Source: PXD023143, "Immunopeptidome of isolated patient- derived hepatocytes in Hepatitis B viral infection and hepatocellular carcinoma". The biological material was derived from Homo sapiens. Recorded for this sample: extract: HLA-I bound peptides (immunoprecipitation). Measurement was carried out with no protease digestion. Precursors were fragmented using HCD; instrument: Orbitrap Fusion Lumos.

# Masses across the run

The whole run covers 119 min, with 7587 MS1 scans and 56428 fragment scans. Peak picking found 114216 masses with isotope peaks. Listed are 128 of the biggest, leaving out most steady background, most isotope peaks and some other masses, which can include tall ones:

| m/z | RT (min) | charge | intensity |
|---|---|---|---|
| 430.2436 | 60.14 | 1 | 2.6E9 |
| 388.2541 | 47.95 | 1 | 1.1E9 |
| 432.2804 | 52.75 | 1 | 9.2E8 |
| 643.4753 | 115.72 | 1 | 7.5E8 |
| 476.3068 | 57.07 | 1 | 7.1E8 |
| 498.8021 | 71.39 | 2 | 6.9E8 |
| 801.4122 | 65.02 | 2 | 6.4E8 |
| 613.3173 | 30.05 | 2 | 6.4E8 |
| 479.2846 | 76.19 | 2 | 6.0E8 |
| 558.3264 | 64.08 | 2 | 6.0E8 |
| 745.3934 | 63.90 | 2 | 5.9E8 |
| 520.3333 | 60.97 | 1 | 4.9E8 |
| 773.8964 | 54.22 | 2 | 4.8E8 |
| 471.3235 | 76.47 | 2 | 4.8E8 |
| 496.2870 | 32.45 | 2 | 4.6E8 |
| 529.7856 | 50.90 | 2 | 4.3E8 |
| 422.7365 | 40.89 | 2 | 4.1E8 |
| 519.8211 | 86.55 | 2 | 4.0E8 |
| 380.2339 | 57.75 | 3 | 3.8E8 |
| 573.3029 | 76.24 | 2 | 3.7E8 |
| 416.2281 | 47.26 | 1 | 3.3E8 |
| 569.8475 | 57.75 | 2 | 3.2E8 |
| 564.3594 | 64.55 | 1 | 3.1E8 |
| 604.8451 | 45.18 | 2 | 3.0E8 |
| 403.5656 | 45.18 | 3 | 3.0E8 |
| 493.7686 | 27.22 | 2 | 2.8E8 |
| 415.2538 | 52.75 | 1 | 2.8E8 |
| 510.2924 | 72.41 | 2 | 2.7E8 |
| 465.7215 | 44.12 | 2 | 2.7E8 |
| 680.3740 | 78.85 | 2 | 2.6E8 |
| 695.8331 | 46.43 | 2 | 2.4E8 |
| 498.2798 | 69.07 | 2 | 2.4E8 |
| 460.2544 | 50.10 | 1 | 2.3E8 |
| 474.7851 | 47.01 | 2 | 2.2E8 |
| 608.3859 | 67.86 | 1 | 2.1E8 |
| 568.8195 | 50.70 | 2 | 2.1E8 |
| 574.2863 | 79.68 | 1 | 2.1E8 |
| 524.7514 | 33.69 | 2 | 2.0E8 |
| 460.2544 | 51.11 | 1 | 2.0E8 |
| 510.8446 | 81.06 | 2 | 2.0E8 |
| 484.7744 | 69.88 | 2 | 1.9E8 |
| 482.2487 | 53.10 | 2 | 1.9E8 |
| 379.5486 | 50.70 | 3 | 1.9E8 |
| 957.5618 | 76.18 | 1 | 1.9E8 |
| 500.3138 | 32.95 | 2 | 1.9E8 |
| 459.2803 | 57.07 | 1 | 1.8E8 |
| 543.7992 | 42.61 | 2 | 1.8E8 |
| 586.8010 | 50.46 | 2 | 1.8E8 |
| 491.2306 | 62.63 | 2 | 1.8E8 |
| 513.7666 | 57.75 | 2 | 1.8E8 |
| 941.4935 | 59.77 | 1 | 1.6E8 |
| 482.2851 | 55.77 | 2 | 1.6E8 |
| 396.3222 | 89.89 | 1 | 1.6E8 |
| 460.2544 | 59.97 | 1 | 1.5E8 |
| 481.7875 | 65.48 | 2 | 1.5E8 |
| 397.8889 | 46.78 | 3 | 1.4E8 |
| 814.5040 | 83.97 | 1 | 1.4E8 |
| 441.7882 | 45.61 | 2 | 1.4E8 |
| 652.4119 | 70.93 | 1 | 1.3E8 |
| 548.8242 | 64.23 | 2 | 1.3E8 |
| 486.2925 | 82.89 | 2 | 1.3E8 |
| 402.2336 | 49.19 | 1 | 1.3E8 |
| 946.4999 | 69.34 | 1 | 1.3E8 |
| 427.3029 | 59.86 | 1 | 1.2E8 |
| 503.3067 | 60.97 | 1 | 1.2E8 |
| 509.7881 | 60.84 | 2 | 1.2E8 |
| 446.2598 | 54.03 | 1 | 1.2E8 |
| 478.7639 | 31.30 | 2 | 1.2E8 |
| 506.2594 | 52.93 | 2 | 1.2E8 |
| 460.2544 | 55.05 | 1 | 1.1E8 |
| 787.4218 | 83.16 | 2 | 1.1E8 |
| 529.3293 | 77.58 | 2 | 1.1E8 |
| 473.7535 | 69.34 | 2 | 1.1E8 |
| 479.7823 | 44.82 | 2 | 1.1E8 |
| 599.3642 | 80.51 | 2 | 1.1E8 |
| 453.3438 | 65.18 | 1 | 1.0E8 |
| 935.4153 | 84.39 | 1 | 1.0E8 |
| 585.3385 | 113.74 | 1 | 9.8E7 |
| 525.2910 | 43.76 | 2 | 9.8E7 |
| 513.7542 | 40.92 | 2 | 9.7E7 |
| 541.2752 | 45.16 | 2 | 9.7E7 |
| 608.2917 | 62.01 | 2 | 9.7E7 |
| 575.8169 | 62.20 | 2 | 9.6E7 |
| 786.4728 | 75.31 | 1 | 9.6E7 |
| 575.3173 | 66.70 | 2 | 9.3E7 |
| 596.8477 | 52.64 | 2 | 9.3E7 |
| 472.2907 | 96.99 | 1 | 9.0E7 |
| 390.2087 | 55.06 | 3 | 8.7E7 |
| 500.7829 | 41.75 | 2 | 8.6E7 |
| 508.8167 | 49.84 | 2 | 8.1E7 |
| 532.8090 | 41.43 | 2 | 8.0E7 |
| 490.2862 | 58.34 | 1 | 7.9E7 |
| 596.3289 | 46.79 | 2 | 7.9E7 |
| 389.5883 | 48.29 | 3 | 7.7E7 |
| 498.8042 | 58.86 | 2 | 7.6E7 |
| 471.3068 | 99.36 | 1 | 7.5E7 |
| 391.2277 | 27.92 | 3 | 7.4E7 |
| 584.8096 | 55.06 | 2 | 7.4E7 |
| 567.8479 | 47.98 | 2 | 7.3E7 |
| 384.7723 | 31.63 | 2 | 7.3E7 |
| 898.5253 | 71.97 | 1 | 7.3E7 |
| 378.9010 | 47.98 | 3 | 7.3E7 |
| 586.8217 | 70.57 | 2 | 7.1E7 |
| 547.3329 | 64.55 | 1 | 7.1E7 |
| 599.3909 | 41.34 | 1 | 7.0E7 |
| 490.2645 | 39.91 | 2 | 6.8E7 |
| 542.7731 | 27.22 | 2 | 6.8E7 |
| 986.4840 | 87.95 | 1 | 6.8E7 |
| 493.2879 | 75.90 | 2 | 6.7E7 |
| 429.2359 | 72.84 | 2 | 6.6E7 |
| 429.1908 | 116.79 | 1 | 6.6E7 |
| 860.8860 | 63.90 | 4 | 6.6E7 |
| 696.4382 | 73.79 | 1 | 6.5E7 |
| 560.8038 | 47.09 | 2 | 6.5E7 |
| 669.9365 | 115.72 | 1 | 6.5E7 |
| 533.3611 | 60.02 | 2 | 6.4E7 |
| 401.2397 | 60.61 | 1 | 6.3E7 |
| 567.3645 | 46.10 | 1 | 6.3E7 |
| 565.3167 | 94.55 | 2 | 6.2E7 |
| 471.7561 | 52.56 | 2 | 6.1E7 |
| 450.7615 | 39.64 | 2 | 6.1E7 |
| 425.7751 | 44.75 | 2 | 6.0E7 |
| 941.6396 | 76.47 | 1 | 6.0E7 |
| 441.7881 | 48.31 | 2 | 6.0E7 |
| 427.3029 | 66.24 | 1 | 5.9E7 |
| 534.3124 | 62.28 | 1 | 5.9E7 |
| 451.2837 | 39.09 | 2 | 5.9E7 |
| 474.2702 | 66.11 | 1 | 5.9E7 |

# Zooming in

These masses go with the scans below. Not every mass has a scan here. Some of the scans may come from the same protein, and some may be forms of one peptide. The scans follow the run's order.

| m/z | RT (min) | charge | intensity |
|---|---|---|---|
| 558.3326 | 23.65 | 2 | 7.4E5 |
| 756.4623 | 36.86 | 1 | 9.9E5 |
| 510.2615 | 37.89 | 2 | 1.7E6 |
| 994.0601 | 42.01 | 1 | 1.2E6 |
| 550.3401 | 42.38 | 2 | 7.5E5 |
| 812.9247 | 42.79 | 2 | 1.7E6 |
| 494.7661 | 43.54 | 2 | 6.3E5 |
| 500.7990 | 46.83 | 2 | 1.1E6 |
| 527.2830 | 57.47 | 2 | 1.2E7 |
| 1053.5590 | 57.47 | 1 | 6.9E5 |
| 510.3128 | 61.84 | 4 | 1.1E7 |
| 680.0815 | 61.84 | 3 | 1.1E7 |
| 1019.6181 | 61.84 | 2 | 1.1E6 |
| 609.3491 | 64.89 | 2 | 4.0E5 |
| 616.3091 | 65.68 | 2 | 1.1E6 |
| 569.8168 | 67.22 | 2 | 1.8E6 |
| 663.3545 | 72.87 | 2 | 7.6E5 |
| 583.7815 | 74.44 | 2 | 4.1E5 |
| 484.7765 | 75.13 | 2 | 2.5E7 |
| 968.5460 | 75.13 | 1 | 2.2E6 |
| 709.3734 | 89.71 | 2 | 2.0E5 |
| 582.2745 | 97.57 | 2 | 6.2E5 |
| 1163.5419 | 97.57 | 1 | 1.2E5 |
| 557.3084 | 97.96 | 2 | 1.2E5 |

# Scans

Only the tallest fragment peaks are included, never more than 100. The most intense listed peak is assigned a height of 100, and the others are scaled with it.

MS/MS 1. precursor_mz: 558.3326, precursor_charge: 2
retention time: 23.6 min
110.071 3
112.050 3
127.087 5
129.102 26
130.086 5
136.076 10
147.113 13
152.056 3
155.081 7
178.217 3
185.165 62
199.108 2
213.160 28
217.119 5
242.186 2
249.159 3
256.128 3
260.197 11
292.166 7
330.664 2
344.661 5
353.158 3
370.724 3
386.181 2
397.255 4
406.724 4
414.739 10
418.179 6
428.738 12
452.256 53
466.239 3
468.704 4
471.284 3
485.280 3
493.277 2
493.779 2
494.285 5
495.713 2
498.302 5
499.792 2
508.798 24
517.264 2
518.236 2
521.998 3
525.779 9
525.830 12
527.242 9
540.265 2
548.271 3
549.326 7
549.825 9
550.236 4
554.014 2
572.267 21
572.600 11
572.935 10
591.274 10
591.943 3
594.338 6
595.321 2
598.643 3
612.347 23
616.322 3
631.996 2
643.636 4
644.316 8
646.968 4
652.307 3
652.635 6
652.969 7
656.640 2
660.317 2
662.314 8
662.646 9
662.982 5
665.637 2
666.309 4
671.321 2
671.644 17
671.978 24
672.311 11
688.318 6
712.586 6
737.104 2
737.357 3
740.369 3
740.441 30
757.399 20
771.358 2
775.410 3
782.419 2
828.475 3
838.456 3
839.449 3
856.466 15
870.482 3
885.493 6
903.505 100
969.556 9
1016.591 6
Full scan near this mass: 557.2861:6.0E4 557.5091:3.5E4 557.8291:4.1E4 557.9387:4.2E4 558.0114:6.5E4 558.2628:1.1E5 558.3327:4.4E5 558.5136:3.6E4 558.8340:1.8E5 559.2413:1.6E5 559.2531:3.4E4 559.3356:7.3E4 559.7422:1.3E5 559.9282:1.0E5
Fragment matches: 147.113 y1 +K, 260.197 y2 +I, 397.255 y3 +H, 498.302 y4 +T, 612.347 y5 +N, 740.441 y6 +K, 370.724 y6^2+, 903.505 y7 +Y, 452.256 y7^2+, 1016.591 y8 +I, 508.798 y8^2+, 213.160 b2 +VI, 856.466 b7, 428.738 b7^2+, 969.556 b8 +I, 485.280 b8^2+, 129.102 y1-H2O, 130.086 y1-NH3, 242.186 y2-H2O, 594.338 y5-H2O, 595.321 y5-NH3, 885.493 y7-H2O, 499.792 y8-H2O^2+, 838.456 b7-H2O, 839.449 b7-NH3, 185.165 a2, 828.475 a7, 549.326 parent-H2O^2+, 292.166 int(YK), 353.158 int(NTH), 466.239 int(NTHI), 110.071 immonium H, 136.076 immonium Y, 549.825 parent-H2O^2+ isotope
Candidates, best first:
  VIYKNTHIK: 99%

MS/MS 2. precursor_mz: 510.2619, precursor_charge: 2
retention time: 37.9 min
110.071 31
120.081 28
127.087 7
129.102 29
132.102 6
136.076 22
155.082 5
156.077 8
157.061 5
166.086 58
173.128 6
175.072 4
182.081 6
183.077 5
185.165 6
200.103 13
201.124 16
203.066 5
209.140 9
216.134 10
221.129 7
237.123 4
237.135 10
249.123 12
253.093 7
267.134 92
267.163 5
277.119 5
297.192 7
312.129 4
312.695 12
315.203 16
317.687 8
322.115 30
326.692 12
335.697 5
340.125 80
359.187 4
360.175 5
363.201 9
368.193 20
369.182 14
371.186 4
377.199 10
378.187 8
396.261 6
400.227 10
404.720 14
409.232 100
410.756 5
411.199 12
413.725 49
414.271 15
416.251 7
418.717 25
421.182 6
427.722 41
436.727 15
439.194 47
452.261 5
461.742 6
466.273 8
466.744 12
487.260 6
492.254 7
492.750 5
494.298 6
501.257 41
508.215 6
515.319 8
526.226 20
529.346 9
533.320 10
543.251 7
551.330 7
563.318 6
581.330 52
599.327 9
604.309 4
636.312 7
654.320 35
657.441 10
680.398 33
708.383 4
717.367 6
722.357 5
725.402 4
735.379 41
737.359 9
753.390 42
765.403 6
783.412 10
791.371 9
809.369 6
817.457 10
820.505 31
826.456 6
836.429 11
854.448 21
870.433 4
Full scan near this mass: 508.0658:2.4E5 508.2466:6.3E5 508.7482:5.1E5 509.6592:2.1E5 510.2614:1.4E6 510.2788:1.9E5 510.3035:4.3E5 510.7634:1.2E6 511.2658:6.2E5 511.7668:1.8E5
Fragment matches: 166.086 y1 +F, 267.134 y2 +T, 494.298 y4 +KV, 581.330 y5 +S, 680.398 y6 +V, 817.457 y7 +H, 409.232 y7^2+, 466.744 y8^2+ +D, 203.066 b2 +SD, 340.125 b3 +H, 439.194 b4 +V, 526.226 b5 +S, 654.320 b6 +K, 753.390 b7 +V, 377.199 b7^2+, 427.722 b8^2+ +T, 249.123 y2-H2O, 563.318 y5-H2O, 400.227 y7-H2O^2+, 322.115 b3-H2O, 421.182 b4-H2O, 508.215 b5-H2O, 636.312 b6-H2O, 735.379 b7-H2O, 368.193 b7-H2O^2+, 836.429 b8-H2O, 418.717 b8-H2O^2+, 175.072 a2, 312.129 a3, 411.199 a4, 501.257 parent-H2O^2+, 173.128 int(VT-CO), 201.124 int(VT), 209.140 int(HV-CO), 216.134 int(SK), 237.135 int(HV), 253.093 int(DH), 297.192 int(VSK-H2O), 315.203 int(VSK), 414.271 int(VSKV), 416.251 int(SKVT), 452.261 int(HVSK), 110.071 immonium H, 120.081 immonium F
Candidates, best first:
  SDHVSKVTF: 99%

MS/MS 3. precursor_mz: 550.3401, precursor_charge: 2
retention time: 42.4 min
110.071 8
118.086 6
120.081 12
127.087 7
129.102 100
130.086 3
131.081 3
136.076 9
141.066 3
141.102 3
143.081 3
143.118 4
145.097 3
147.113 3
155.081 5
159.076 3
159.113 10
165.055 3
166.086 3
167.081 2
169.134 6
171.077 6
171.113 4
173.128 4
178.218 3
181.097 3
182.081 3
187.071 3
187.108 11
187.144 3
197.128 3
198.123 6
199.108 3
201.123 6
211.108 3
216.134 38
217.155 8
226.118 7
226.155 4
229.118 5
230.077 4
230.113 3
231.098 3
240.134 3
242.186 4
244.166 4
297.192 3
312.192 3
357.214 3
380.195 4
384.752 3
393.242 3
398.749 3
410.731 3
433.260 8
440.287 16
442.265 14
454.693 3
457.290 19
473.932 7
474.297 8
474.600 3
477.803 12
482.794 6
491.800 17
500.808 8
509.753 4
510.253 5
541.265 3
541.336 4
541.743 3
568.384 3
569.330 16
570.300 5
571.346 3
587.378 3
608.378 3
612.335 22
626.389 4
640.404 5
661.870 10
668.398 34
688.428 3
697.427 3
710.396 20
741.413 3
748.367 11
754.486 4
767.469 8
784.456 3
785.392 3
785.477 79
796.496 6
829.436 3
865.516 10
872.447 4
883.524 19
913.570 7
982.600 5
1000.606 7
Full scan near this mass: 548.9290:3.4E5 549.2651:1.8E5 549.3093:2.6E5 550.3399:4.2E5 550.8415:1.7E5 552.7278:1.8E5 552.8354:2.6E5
Fragment matches: 118.086 y1 +V, 217.155 y2 +V, 474.297 y4 +KE, 587.378 y5 +L, 688.428 y6 +T, 785.477 y7 +P, 393.242 y7^2+, 913.570 y8 +K, 457.290 y8^2+, 1000.606 y9 +S, 500.808 y9^2+, 187.108 b2 +VS, 626.389 b6, 754.486 b7 +K, 883.524 b8 +E, 442.265 b8^2+, 982.600 b9 +V, 491.800 b9^2+, 767.469 y7-H2O, 297.192 b3-H2O, 608.378 b6-H2O, 865.516 b8-H2O, 433.260 b8-H2O^2+, 482.794 b9-H2O^2+, 159.113 a2, 541.336 parent-H2O^2+, 312.192 int(PTL), 357.214 int(KEV), 440.287 int(KPTL), 569.330 int(PTLKE), 668.398 int(PTLKEV)
Candidates, best first:
  VSKPTLKEVV: 99%

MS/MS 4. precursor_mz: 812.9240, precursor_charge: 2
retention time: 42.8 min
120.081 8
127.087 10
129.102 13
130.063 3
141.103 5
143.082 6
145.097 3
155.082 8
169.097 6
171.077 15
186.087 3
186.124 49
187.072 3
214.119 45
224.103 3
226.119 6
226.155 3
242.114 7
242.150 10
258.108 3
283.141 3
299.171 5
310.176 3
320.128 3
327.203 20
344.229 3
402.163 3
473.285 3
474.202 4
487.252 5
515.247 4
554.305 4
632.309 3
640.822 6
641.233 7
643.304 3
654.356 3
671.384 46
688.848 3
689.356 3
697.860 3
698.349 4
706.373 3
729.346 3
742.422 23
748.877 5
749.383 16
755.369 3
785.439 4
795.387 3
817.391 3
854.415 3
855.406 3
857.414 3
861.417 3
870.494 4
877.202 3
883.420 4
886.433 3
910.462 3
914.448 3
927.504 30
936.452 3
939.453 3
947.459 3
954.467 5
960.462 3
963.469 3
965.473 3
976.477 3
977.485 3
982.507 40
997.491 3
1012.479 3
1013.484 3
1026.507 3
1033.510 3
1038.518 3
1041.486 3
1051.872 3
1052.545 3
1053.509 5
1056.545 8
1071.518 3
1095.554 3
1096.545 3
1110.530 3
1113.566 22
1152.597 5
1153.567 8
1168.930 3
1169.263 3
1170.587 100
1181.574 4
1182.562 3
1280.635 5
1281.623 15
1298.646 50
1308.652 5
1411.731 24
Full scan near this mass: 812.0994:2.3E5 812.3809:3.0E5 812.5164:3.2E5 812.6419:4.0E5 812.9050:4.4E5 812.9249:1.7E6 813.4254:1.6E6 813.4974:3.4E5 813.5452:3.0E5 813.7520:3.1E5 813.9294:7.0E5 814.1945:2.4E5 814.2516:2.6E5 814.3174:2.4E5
Fragment matches: 473.285 y4, 671.384 y6 +PT, 742.422 y7 +A, 927.504 y9 +GQ, 1056.545 y10 +E, 1113.566 y11 +G, 1170.587 y12 +G, 1298.646 y13 +Q, 1411.731 y14 +L, 706.373 y14^2+, 214.119 b2 +NV, 327.203 b3 +L, 698.349 b7, 755.369 b8 +G, 883.420 b9 +Q, 954.467 b10 +A, 299.171 y3-H2O, 654.356 y6-NH3, 1095.554 y11-H2O, 1096.545 y11-NH3, 1153.567 y12-NH3, 1280.635 y13-H2O, 1281.623 y13-NH3, 640.822 y13-H2O^2+, 697.860 y14-NH3^2+, 310.176 b3-NH3, 936.452 b10-H2O, 1033.510 b11-H2O, 186.124 a2, 141.103 int(AP-CO), 169.097 int(AP), 186.087 int(QG), 187.072 int(GE), 242.150 int(LQ), 554.305 int(PTRQA)
Candidates, best first:
  NVLQGGEGQAPTRQAV: 99%

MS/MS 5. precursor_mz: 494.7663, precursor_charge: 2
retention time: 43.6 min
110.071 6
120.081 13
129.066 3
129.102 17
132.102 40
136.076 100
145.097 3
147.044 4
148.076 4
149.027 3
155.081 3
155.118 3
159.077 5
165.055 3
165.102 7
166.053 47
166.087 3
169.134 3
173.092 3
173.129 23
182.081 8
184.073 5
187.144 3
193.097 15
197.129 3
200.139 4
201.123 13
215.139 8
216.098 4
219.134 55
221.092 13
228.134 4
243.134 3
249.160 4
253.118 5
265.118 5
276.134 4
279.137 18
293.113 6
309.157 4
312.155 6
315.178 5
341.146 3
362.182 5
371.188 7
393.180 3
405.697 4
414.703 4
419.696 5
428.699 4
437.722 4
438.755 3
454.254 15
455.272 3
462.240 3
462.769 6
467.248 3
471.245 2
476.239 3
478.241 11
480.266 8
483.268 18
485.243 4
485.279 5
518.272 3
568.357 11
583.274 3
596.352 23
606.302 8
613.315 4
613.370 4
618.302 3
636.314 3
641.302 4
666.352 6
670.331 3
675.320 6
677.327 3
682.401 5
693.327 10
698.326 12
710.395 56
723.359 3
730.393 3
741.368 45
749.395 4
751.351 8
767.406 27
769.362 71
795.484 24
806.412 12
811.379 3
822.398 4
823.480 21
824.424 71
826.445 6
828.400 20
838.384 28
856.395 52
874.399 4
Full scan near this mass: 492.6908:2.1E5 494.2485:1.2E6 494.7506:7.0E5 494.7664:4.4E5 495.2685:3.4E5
Fragment matches: 166.053 y1 +M(+15.99), 279.137 y2 +L, 393.180 y3 +N, 315.178 b3 +ARS, 483.268 b5 +PA, 596.352 b6 +I, 710.395 b7 +N, 823.480 b8 +L, 215.139 y2-CH4SO, 455.272 a5, 568.357 a6, 682.401 a7, 795.484 a8, 462.769 parent-CH4SO^2+
Candidates, best first:
  ARSPAINLM(+15.99): 98%
Likely interfering peptide: YGTRYGASL [z=2] - 132.102 y1, 219.134 y2, 221.092 b2, 478.241 b4, 641.302 b5, 666.352 y6, 698.326 b6, 767.406 y7, 769.362 b7, 824.424 y8, 856.395 b8

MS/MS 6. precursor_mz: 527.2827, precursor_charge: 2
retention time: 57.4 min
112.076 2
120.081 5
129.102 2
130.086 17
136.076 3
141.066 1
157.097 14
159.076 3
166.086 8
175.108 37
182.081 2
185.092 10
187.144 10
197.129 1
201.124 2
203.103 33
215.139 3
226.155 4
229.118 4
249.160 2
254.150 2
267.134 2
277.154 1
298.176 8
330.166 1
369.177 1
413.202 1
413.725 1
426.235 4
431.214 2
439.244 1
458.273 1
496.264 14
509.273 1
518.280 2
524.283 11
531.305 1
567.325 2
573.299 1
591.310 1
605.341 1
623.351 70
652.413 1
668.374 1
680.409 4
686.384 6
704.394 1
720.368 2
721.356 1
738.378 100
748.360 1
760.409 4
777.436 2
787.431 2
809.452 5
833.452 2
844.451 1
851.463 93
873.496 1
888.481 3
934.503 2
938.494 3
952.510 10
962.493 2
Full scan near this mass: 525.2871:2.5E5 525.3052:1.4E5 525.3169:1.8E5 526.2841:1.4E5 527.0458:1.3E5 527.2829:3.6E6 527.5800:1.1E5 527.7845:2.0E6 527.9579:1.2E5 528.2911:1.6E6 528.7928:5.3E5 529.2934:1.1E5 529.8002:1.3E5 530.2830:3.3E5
Fragment matches: 166.086 y1 +F, 267.134 y2 +T, 524.283 y4 +RT, 623.351 y5 +V, 738.378 y6 +D, 851.463 y7 +I, 426.235 y7^2+, 952.510 y8 +T, 203.103 b2 +TT, 431.214 b4 +ID, 686.384 b6 +VR, 787.431 b7 +T, 888.481 b8 +T, 605.341 y5-H2O, 720.368 y6-H2O, 721.356 y6-NH3, 833.452 y7-H2O, 934.503 y8-H2O, 185.092 b2-H2O, 298.176 b3-H2O, 413.202 b4-H2O, 668.374 b6-H2O, 175.108 a2, 518.280 parent-H2O^2+, 187.144 int(TI-CO), 197.129 int(TI-H2O), 201.124 int(ID-CO), 215.139 int(TI), 229.118 int(ID), 330.166 int(TID), 458.273 int(VRTT), 120.081 immonium F
Candidates, best first:
  TTIDVRTTF: 99%

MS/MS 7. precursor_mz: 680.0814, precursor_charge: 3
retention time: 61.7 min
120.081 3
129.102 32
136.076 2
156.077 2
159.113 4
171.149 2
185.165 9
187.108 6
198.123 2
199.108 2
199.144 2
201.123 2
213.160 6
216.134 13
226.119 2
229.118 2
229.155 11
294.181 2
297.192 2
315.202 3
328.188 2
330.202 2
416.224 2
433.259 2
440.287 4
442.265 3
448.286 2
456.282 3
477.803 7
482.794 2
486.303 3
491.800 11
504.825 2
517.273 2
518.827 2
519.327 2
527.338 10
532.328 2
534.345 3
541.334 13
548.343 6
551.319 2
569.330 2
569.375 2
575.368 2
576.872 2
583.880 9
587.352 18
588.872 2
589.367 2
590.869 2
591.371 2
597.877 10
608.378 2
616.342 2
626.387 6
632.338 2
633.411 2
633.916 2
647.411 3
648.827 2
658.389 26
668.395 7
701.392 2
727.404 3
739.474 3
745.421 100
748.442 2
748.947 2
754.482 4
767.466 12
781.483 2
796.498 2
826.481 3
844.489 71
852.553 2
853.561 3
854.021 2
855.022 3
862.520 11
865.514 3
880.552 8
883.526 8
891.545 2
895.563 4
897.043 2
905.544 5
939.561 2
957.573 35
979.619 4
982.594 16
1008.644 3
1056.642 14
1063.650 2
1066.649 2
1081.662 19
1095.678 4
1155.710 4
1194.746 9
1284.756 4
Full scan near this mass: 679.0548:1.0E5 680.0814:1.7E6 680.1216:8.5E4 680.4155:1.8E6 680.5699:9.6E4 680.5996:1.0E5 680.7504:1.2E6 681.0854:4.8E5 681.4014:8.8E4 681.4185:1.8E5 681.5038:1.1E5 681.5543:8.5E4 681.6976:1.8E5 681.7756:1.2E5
Relative to scan 3, this peptide measures about 938.56 Da heavier. Shared peaks include that scan's b2, b6, b7, b8, b8^2+, b9 and b9^2+. Shifted by that mass, divided by the ion's charge: that scan's y1 to 1056.642 (y10 here), y2 to 1155.710 (y11 here), y7^2+ to 862.520 (y16^2+ here).
Fragment matches: 229.155 y2 +PI, 330.202 y3 +T, 486.303 y4 +R, 587.352 y5 +T, 294.181 y5^2+, 658.389 y6 +A, 745.421 y7 +S, 844.489 y8 +V, 957.573 y9 +I, 1056.642 y10 +V, 1155.710 y11 +V, 1284.756 y12 +E, 862.520 y16^2+, 187.108 b2 +VS, 315.202 b3 +K, 626.387 b6 +PTL, 754.482 b7 +K, 883.526 b8 +E, 442.265 b8^2+, 982.594 b9 +V, 491.800 b9^2+, 1081.662 b10 +V, 541.334 b10^2+, 1194.746 b11 +I, 597.877 b11^2+, 647.411 b12^2+ +V, 855.022 b16^2+, 905.544 b17^2+ +T, 727.404 y7-H2O, 826.481 y8-H2O, 939.561 y9-H2O, 297.192 b3-H2O, 608.378 b6-H2O, 865.514 b8-H2O, 433.259 b8-H2O^2+, 482.794 b9-H2O^2+, 1063.650 b10-H2O, 532.328 b10-H2O^2+, 588.872 b11-H2O^2+, 589.367 b11-NH3^2+, 159.113 a2, 171.149 int(VV-CO), 185.165 int(VI-CO), 198.123 int(SK-H2O), 199.108 int(PT), 199.144 int(VV), 201.123 int(EV-CO), 213.160 int(VI), 216.134 int(SK), 229.118 int(EV), 328.188 int(EVV), 416.224 int(SATR), 440.287 int(KPTL), 456.282 int(KEVV), 569.330 int(PTLKE), 668.395 int(PTLKEV)
Candidates, best first:
  VSKPTLKEVVIVSATRTPI: 99%

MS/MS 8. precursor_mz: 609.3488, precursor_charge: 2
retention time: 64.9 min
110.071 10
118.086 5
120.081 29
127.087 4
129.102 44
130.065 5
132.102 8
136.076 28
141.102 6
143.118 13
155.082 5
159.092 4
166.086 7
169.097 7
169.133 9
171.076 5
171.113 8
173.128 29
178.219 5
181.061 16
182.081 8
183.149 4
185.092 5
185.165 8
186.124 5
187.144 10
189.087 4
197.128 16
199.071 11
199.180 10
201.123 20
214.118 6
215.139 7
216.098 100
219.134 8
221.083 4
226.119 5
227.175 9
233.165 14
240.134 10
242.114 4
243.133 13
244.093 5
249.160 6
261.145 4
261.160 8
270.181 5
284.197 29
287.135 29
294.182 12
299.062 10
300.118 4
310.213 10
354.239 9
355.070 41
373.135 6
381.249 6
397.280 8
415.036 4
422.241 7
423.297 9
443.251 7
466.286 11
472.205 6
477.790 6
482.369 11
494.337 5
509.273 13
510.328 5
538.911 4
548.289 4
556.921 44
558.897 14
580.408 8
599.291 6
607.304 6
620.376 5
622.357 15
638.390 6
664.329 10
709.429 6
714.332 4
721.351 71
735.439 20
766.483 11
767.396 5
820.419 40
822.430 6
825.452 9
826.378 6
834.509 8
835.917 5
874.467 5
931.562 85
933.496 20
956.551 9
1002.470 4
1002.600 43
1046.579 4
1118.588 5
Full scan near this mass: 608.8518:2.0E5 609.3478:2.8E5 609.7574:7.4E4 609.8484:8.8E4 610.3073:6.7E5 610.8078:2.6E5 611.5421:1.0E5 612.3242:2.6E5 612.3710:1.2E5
Fragment matches: 166.086 y1 +F, 294.182 y2 +K, 422.241 y3 +Q, 509.273 y4 +S, 622.357 y5 +L, 735.439 y6 +L, 834.509 y7 +V, 931.562 y8 +P, 466.286 y8^2+, 1002.600 y9 +A, 216.098 b2 +SQ, 287.135 b3 +A, 709.429 b7, 199.071 b2-NH3, 310.213 int(PVL), 381.249 int(APVL), 423.297 int(PVLL), 510.328 int(PVLLS), 638.390 int(PVLLSQ), 120.081 immonium F
Candidates, best first:
  SQAPVLLSQKF: 99%

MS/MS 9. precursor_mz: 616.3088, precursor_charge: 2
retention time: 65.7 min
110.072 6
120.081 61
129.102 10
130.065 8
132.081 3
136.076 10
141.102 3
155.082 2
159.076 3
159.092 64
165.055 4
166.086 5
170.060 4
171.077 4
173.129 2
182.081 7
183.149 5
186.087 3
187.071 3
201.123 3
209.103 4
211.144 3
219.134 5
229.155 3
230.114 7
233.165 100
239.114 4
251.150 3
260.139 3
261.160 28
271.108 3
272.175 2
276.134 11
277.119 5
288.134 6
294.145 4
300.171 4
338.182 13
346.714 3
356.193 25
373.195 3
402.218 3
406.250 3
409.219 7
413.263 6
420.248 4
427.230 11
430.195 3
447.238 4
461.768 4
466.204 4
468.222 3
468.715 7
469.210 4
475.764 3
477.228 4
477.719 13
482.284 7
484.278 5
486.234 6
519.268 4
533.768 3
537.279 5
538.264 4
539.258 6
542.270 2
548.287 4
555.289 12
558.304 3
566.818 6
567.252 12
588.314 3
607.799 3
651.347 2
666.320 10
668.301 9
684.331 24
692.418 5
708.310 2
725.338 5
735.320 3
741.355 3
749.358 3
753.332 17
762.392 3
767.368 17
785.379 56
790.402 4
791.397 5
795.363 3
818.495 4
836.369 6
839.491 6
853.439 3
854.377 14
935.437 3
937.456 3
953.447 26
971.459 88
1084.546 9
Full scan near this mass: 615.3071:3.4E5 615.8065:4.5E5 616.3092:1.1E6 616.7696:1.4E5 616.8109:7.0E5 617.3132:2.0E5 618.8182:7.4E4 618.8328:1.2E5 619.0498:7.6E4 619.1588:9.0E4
Fragment matches: 219.134 y2 +TV, 356.193 y3 +H, 427.230 y4 +A, 555.289 y5 +Q, 684.331 y6 +E, 785.379 y7 +T, 971.459 y8 +W, 486.234 y8^2+, 1084.546 y9 +L, 261.160 b2 +FL, 447.238 b3 +W, 548.287 b4 +T, 201.123 y2-H2O, 338.182 y3-H2O, 409.219 y4-H2O, 537.279 y5-H2O, 538.264 y5-NH3, 666.320 y6-H2O, 767.368 y7-H2O, 953.447 y8-H2O, 477.228 y8-H2O^2+, 477.719 y8-NH3^2+, 533.768 y9-H2O^2+, 233.165 a2, 607.799 parent-NH3^2+, 209.103 int(AH), 239.114 int(HT), 260.139 int(WT-CO), 272.175 int(LW-CO), 288.134 int(WT), 300.171 int(LW), 430.195 int(TEQA), 466.204 int(EQAH), 110.072 immonium H, 120.081 immonium F, 159.092 immonium W
Candidates, best first:
  FLWTEQAHTV: 99%

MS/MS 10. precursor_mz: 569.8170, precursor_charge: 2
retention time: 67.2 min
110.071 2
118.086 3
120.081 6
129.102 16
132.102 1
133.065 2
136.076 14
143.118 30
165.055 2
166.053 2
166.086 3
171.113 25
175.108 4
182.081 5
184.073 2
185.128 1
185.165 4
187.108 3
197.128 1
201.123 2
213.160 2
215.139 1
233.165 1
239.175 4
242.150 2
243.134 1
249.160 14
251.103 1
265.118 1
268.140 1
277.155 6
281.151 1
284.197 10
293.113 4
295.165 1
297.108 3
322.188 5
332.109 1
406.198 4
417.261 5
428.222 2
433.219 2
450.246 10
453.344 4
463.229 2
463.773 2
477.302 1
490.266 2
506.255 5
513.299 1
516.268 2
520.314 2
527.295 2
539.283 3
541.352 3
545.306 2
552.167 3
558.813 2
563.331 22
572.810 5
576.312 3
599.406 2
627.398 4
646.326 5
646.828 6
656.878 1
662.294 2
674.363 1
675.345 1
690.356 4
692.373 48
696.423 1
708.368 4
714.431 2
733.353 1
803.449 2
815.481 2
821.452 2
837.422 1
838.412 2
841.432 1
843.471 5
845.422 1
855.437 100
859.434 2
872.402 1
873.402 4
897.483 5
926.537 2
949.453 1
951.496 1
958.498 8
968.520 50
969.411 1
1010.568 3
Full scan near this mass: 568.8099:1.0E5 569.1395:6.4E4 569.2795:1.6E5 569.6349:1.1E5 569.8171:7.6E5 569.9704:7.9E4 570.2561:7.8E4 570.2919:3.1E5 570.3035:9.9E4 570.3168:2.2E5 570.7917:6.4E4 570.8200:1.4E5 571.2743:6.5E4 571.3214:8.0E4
Fragment matches: 166.086 y1 +F, 322.188 y2 +R, 450.246 y3 +Q, 563.331 y4 +I, 692.373 y5 +E, 855.437 y6 +Y, 428.222 y6^2+, 968.520 y7 +I, 171.113 b2 +AV, 284.197 b3 +I, 433.219 y3-NH3, 674.363 y5-H2O, 675.345 y5-NH3, 837.422 y6-H2O, 838.412 y6-NH3, 951.496 y7-NH3, 143.118 a2, 185.165 int(VI-CO), 213.160 int(VI), 215.139 int(EI-CO), 242.150 int(IQ), 243.134 int(EI), 249.160 int(IY-CO), 265.118 int(YE-CO), 277.155 int(IY), 293.113 int(YE), 406.198 int(IYE), 527.295 int(EIQR), 120.081 immonium F, 136.076 immonium Y
Candidates, best first:
  AVIYEIQRF: 99%

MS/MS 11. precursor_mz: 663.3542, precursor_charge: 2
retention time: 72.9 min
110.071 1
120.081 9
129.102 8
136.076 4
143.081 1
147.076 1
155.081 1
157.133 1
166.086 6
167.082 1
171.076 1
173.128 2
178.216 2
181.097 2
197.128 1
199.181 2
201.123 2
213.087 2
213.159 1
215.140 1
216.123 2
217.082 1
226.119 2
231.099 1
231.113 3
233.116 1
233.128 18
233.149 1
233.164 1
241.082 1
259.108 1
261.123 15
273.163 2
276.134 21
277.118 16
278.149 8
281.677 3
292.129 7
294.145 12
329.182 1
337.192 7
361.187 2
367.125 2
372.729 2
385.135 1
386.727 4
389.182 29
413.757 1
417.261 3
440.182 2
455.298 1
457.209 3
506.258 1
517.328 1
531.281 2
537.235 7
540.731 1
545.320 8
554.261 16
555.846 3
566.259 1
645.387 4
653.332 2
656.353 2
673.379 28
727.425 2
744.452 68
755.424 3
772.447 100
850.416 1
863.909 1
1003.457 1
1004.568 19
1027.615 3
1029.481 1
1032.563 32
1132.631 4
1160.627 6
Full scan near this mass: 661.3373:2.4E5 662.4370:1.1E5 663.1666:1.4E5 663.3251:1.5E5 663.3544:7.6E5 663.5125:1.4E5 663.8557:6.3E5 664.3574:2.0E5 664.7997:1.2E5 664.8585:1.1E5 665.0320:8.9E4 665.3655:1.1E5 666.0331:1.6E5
Fragment matches: 166.086 y1 +F, 294.145 y2 +Q, 457.209 y3 +Y, 554.261 y4 +P, 653.332 y5 +V, 417.261 b3 +RLF, 545.320 b4 +Q, 673.379 b5 +Q, 337.192 b5^2+, 772.447 b6 +V, 386.727 b6^2+, 1032.563 b8 +PY, 1160.627 b9 +Q, 276.134 y2-H2O, 277.118 y2-NH3, 440.182 y3-NH3, 537.235 y4-NH3, 656.353 b5-NH3, 755.424 b6-NH3, 517.328 a4, 645.387 a5, 744.452 a6, 1004.568 a8, 1132.631 a9, 197.128 int(VP), 233.128 int(PY-CO), 261.123 int(PY), 292.129 int(YQ), 389.182 int(PYQ), 120.081 immonium F, 136.076 immonium Y
Candidates, best first:
  RLFQQVPYQF: 99%

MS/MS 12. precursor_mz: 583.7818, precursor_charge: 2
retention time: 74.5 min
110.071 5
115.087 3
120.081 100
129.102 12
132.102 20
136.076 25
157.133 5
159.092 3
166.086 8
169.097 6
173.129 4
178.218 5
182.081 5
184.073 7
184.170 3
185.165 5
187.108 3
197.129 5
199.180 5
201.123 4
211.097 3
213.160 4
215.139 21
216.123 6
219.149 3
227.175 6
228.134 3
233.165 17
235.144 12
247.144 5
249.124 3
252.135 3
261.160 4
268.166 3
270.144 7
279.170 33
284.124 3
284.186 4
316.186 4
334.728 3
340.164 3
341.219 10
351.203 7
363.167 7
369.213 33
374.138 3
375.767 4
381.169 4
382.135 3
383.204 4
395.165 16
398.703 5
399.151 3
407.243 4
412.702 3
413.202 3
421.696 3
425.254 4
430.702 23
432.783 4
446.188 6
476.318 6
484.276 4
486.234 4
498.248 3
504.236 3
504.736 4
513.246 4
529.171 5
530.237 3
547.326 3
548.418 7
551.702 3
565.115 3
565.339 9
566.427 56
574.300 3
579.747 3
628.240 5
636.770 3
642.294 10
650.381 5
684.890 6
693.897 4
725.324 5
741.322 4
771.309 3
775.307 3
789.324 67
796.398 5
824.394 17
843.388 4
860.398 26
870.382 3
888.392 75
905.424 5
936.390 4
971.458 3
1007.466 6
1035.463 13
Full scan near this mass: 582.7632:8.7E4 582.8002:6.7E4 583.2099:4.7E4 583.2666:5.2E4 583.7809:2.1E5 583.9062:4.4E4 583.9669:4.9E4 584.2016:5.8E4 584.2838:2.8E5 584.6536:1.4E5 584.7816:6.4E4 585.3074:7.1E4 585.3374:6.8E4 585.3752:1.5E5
Fragment matches: 132.102 y1 +L, 279.170 y2 +F, 261.160 b2 +FL, 513.246 b4 +DH, 642.294 b5 +E, 789.324 b6 +M(+15.99), 395.165 b6^2+, 888.392 b7 +V, 1035.463 b8 +F, 725.324 b6-CH4SO, 771.309 b6-H2O, 824.394 b7-CH4SO, 870.382 b7-H2O, 971.458 b8-CH4SO, 233.165 a2, 860.398 a7, 1007.466 a8, 382.135 int(DHE), 529.171 int(DHEM(+15.99)), 110.071 immonium H, 120.081 immonium F
Candidates, best first:
  FLDHEM(+15.99)VFL: 99%

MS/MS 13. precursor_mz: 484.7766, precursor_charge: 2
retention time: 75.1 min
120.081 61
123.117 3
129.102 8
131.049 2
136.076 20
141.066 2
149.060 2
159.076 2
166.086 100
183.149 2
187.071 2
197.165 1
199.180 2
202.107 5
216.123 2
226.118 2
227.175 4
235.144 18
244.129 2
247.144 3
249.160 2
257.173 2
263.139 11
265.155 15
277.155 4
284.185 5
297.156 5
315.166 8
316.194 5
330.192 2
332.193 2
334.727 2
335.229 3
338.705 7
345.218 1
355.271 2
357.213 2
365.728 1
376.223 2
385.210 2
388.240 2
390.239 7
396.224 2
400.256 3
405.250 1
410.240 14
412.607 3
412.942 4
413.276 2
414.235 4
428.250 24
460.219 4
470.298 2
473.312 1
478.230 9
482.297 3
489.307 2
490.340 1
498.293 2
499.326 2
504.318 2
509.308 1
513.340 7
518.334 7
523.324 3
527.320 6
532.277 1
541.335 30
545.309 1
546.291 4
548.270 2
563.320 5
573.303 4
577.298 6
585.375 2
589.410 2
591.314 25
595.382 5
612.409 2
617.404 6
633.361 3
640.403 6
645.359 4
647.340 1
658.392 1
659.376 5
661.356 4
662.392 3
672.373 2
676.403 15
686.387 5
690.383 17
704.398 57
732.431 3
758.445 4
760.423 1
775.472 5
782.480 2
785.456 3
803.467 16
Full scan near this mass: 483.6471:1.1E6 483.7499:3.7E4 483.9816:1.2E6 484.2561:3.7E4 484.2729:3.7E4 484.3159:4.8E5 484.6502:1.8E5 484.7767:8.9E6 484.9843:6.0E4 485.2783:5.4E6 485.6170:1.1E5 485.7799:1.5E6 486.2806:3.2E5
Fragment matches: 166.086 y1 +F, 265.155 y2 +V, 782.480 y6, 187.071 b2 +AD, 315.166 b3 +K, 428.250 b4 +L, 541.335 b5 +I, 704.398 b6 +Y, 803.467 b7 +V, 247.144 y2-H2O, 297.156 b3-H2O, 410.240 b4-H2O, 523.324 b5-H2O, 686.387 b6-H2O, 785.456 b7-H2O, 159.076 a2, 400.256 a4, 513.340 a5, 676.403 a6, 775.472 a7, 199.180 int(LI-CO), 227.175 int(LI), 235.144 int(YV-CO), 244.129 int(DK), 249.160 int(IY-CO), 263.139 int(YV), 277.155 int(IY), 355.271 int(KLI), 357.213 int(DKL), 376.223 int(IYV), 390.239 int(LIY), 470.298 int(DKLI), 489.307 int(LIYV), 518.334 int(KLIY), 120.081 immonium F, 136.076 immonium Y
Candidates, best first:
  ADKLIYVF: 99%

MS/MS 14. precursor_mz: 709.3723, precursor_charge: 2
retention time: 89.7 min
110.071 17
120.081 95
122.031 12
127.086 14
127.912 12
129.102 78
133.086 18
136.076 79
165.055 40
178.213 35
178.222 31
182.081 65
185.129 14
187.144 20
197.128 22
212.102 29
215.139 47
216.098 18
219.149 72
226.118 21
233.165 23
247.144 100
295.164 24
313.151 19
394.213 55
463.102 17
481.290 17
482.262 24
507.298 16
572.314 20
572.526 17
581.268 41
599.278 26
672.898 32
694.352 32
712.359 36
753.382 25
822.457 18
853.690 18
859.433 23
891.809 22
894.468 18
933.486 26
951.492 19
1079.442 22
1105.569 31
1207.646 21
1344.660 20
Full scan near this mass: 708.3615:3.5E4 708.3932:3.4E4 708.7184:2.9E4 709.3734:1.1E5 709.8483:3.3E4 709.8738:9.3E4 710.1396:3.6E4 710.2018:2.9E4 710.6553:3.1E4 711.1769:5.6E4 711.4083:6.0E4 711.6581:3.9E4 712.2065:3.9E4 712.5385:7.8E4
Fragment matches: 182.081 y1 +Y, 295.164 y2 +L, 753.382 y8, 247.144 b2 +FV, 394.213 b3 +F, 507.298 b4 +I, 894.468 b9, 951.492 b10 +G, 933.486 b10-H2O, 1105.569 b12-H2O, 219.149 a2, 187.144 int(TL-CO), 197.128 int(TL-H2O), 215.139 int(TL), 216.098 int(GTG), 120.081 immonium F, 136.076 immonium Y
Candidates, best first:
  FVFIGTGATGATLY: 99%

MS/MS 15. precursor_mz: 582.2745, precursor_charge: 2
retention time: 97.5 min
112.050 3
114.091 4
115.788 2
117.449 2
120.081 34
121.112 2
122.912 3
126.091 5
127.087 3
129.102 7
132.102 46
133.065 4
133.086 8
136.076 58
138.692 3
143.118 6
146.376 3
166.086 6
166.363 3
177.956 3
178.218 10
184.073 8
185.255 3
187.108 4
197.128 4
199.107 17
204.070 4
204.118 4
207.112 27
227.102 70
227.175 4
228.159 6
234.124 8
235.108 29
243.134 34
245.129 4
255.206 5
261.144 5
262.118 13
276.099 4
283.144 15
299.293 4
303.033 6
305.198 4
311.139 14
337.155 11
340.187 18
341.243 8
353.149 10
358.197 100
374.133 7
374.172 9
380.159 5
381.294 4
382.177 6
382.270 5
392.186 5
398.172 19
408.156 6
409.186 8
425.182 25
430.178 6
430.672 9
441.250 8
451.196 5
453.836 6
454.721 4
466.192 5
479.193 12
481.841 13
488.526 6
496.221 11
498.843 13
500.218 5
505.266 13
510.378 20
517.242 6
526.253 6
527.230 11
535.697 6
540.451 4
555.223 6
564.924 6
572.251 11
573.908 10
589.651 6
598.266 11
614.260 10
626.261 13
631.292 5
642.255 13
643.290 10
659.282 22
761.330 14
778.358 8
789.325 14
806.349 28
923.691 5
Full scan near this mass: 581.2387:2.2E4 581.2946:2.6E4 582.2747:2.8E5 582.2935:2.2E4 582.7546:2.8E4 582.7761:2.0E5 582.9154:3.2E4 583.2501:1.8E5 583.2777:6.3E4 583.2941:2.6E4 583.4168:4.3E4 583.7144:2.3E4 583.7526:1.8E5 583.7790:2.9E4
Fragment matches: 132.102 y1 +L, 261.144 y2 +E, 358.197 y3 +P, 505.266 y4 +F, 235.108 b2 +YA, 398.172 b3 +Y, 659.282 b5 +FN, 806.349 b6 +F, 114.091 y1-H2O, 243.134 y2-H2O, 340.187 y3-H2O, 380.159 b3-H2O, 527.230 b4-H2O, 642.255 b5-NH3, 789.325 b6-NH3, 207.112 a2, 631.292 a5, 778.358 a6, 199.107 int(PE-CO), 227.102 int(PE), 234.124 int(FN-CO), 245.129 int(FP), 262.118 int(FN), 283.144 int(YF-CO), 311.139 int(YF), 374.172 int(FPE), 382.177 int(AYF), 409.186 int(FNF), 425.182 int(YFN), 496.221 int(AYFN), 572.251 int(YFNF), 120.081 immonium F, 136.076 immonium Y
Candidates, best first:
  YAYFNFPEL: 99%

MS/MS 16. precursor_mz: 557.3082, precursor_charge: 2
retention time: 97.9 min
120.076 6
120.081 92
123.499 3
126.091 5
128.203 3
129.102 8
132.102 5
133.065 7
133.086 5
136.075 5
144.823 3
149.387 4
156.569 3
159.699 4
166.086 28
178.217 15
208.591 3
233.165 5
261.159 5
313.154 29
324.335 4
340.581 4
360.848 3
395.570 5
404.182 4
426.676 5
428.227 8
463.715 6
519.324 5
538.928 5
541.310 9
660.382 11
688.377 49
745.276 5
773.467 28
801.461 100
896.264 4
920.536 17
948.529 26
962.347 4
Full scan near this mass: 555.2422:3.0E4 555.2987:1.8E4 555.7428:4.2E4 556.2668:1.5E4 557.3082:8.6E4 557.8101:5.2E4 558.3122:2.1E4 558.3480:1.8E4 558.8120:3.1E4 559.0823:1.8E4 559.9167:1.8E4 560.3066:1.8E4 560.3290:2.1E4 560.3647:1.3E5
Fragment matches: 166.086 y1 +F, 313.154 y2 +F, 428.227 b4, 541.310 b5 +L, 688.377 b6 +F, 801.461 b7 +L, 948.529 b8 +F, 660.382 a6, 773.467 a7, 920.536 a8, 233.165 int(LF-CO), 261.159 int(LF), 120.081 immonium F
Candidates, best first:
  ARAELFLFF: 90%

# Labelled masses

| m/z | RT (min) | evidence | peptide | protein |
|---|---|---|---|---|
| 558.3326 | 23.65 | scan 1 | VIYKNTHIK | PARP9 |
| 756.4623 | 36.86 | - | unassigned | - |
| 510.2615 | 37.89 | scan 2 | SDHVSKVTF | LEPR |
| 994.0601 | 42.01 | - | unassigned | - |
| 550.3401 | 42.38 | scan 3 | VSKPTLKEVV | ACAT1 |
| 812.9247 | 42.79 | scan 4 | NVLQGGEGQAPTRQAV | ACAT1 |
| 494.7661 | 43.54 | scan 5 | ARSPAINLM(+15.99) | PARP9 |
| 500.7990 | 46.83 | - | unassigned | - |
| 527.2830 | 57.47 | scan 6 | TTIDVRTTF | DDX60 |
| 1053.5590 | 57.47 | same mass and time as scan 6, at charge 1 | TTIDVRTTF | DDX60 |
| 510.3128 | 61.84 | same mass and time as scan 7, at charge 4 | VSKPTLKEVVIVSATRTPI | ACAT1 |
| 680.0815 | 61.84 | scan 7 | VSKPTLKEVVIVSATRTPI | ACAT1 |
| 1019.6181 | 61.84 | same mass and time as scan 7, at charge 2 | VSKPTLKEVVIVSATRTPI | ACAT1 |
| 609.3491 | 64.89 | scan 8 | SQAPVLLSQKF | DDX60 |
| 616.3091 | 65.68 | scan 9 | FLWTEQAHTV | LEPR |
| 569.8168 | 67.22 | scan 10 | AVIYEIQRF | CYP2B6 |
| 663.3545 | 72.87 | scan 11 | RLFQQVPYQF | PARP9 |
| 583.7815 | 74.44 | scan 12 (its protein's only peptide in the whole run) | FLDHEM(+15.99)VFL | MED18 (rests on one peptide) |
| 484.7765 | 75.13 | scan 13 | ADKLIYVF | PARP9 |
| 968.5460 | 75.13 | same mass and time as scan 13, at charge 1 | ADKLIYVF | PARP9 |
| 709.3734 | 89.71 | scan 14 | FVFIGTGATGATLY | NDUFA4 |
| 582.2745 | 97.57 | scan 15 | YAYFNFPEL | DDX60 |
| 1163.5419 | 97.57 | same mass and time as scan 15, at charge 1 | YAYFNFPEL | DDX60 |
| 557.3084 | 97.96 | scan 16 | ARAELFLFF | CYP2B6 |

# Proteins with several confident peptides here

- Scans 1, 5, 11 and 13: 4 peptides of Protein mono-ADP-ribosyltransferase PARP9 (PARP9, Q8IXQ6). These scans cover residues 224-232, 512-520, 702-711 and 755-762 of its 854 residues.
- Scans 2 and 9: 2 peptides of Leptin receptor (LEPR, P48357). These scans cover residues 385-393 and 703-712 of its 1165 residues.
- Scans 3, 4 and 7: 3 peptides of Acetyl-CoA acetyltransferase, mitochondrial (ACAT1, P24752). These scans cover residues 34-52 and 93-108 of its 427 residues.
- Scans 6, 8 and 15: 3 peptides of Probable ATP-dependent RNA helicase DDX60 (DDX60, Q8IY21). These scans cover residues 92-100, 115-123 and 1619-1629 of its 1712 residues.
- Scans 10 and 16: 2 peptides of Cytochrome P450 2B6 (CYP2B6, P20813). These scans cover residues 351-359 and 442-450 of its 491 residues.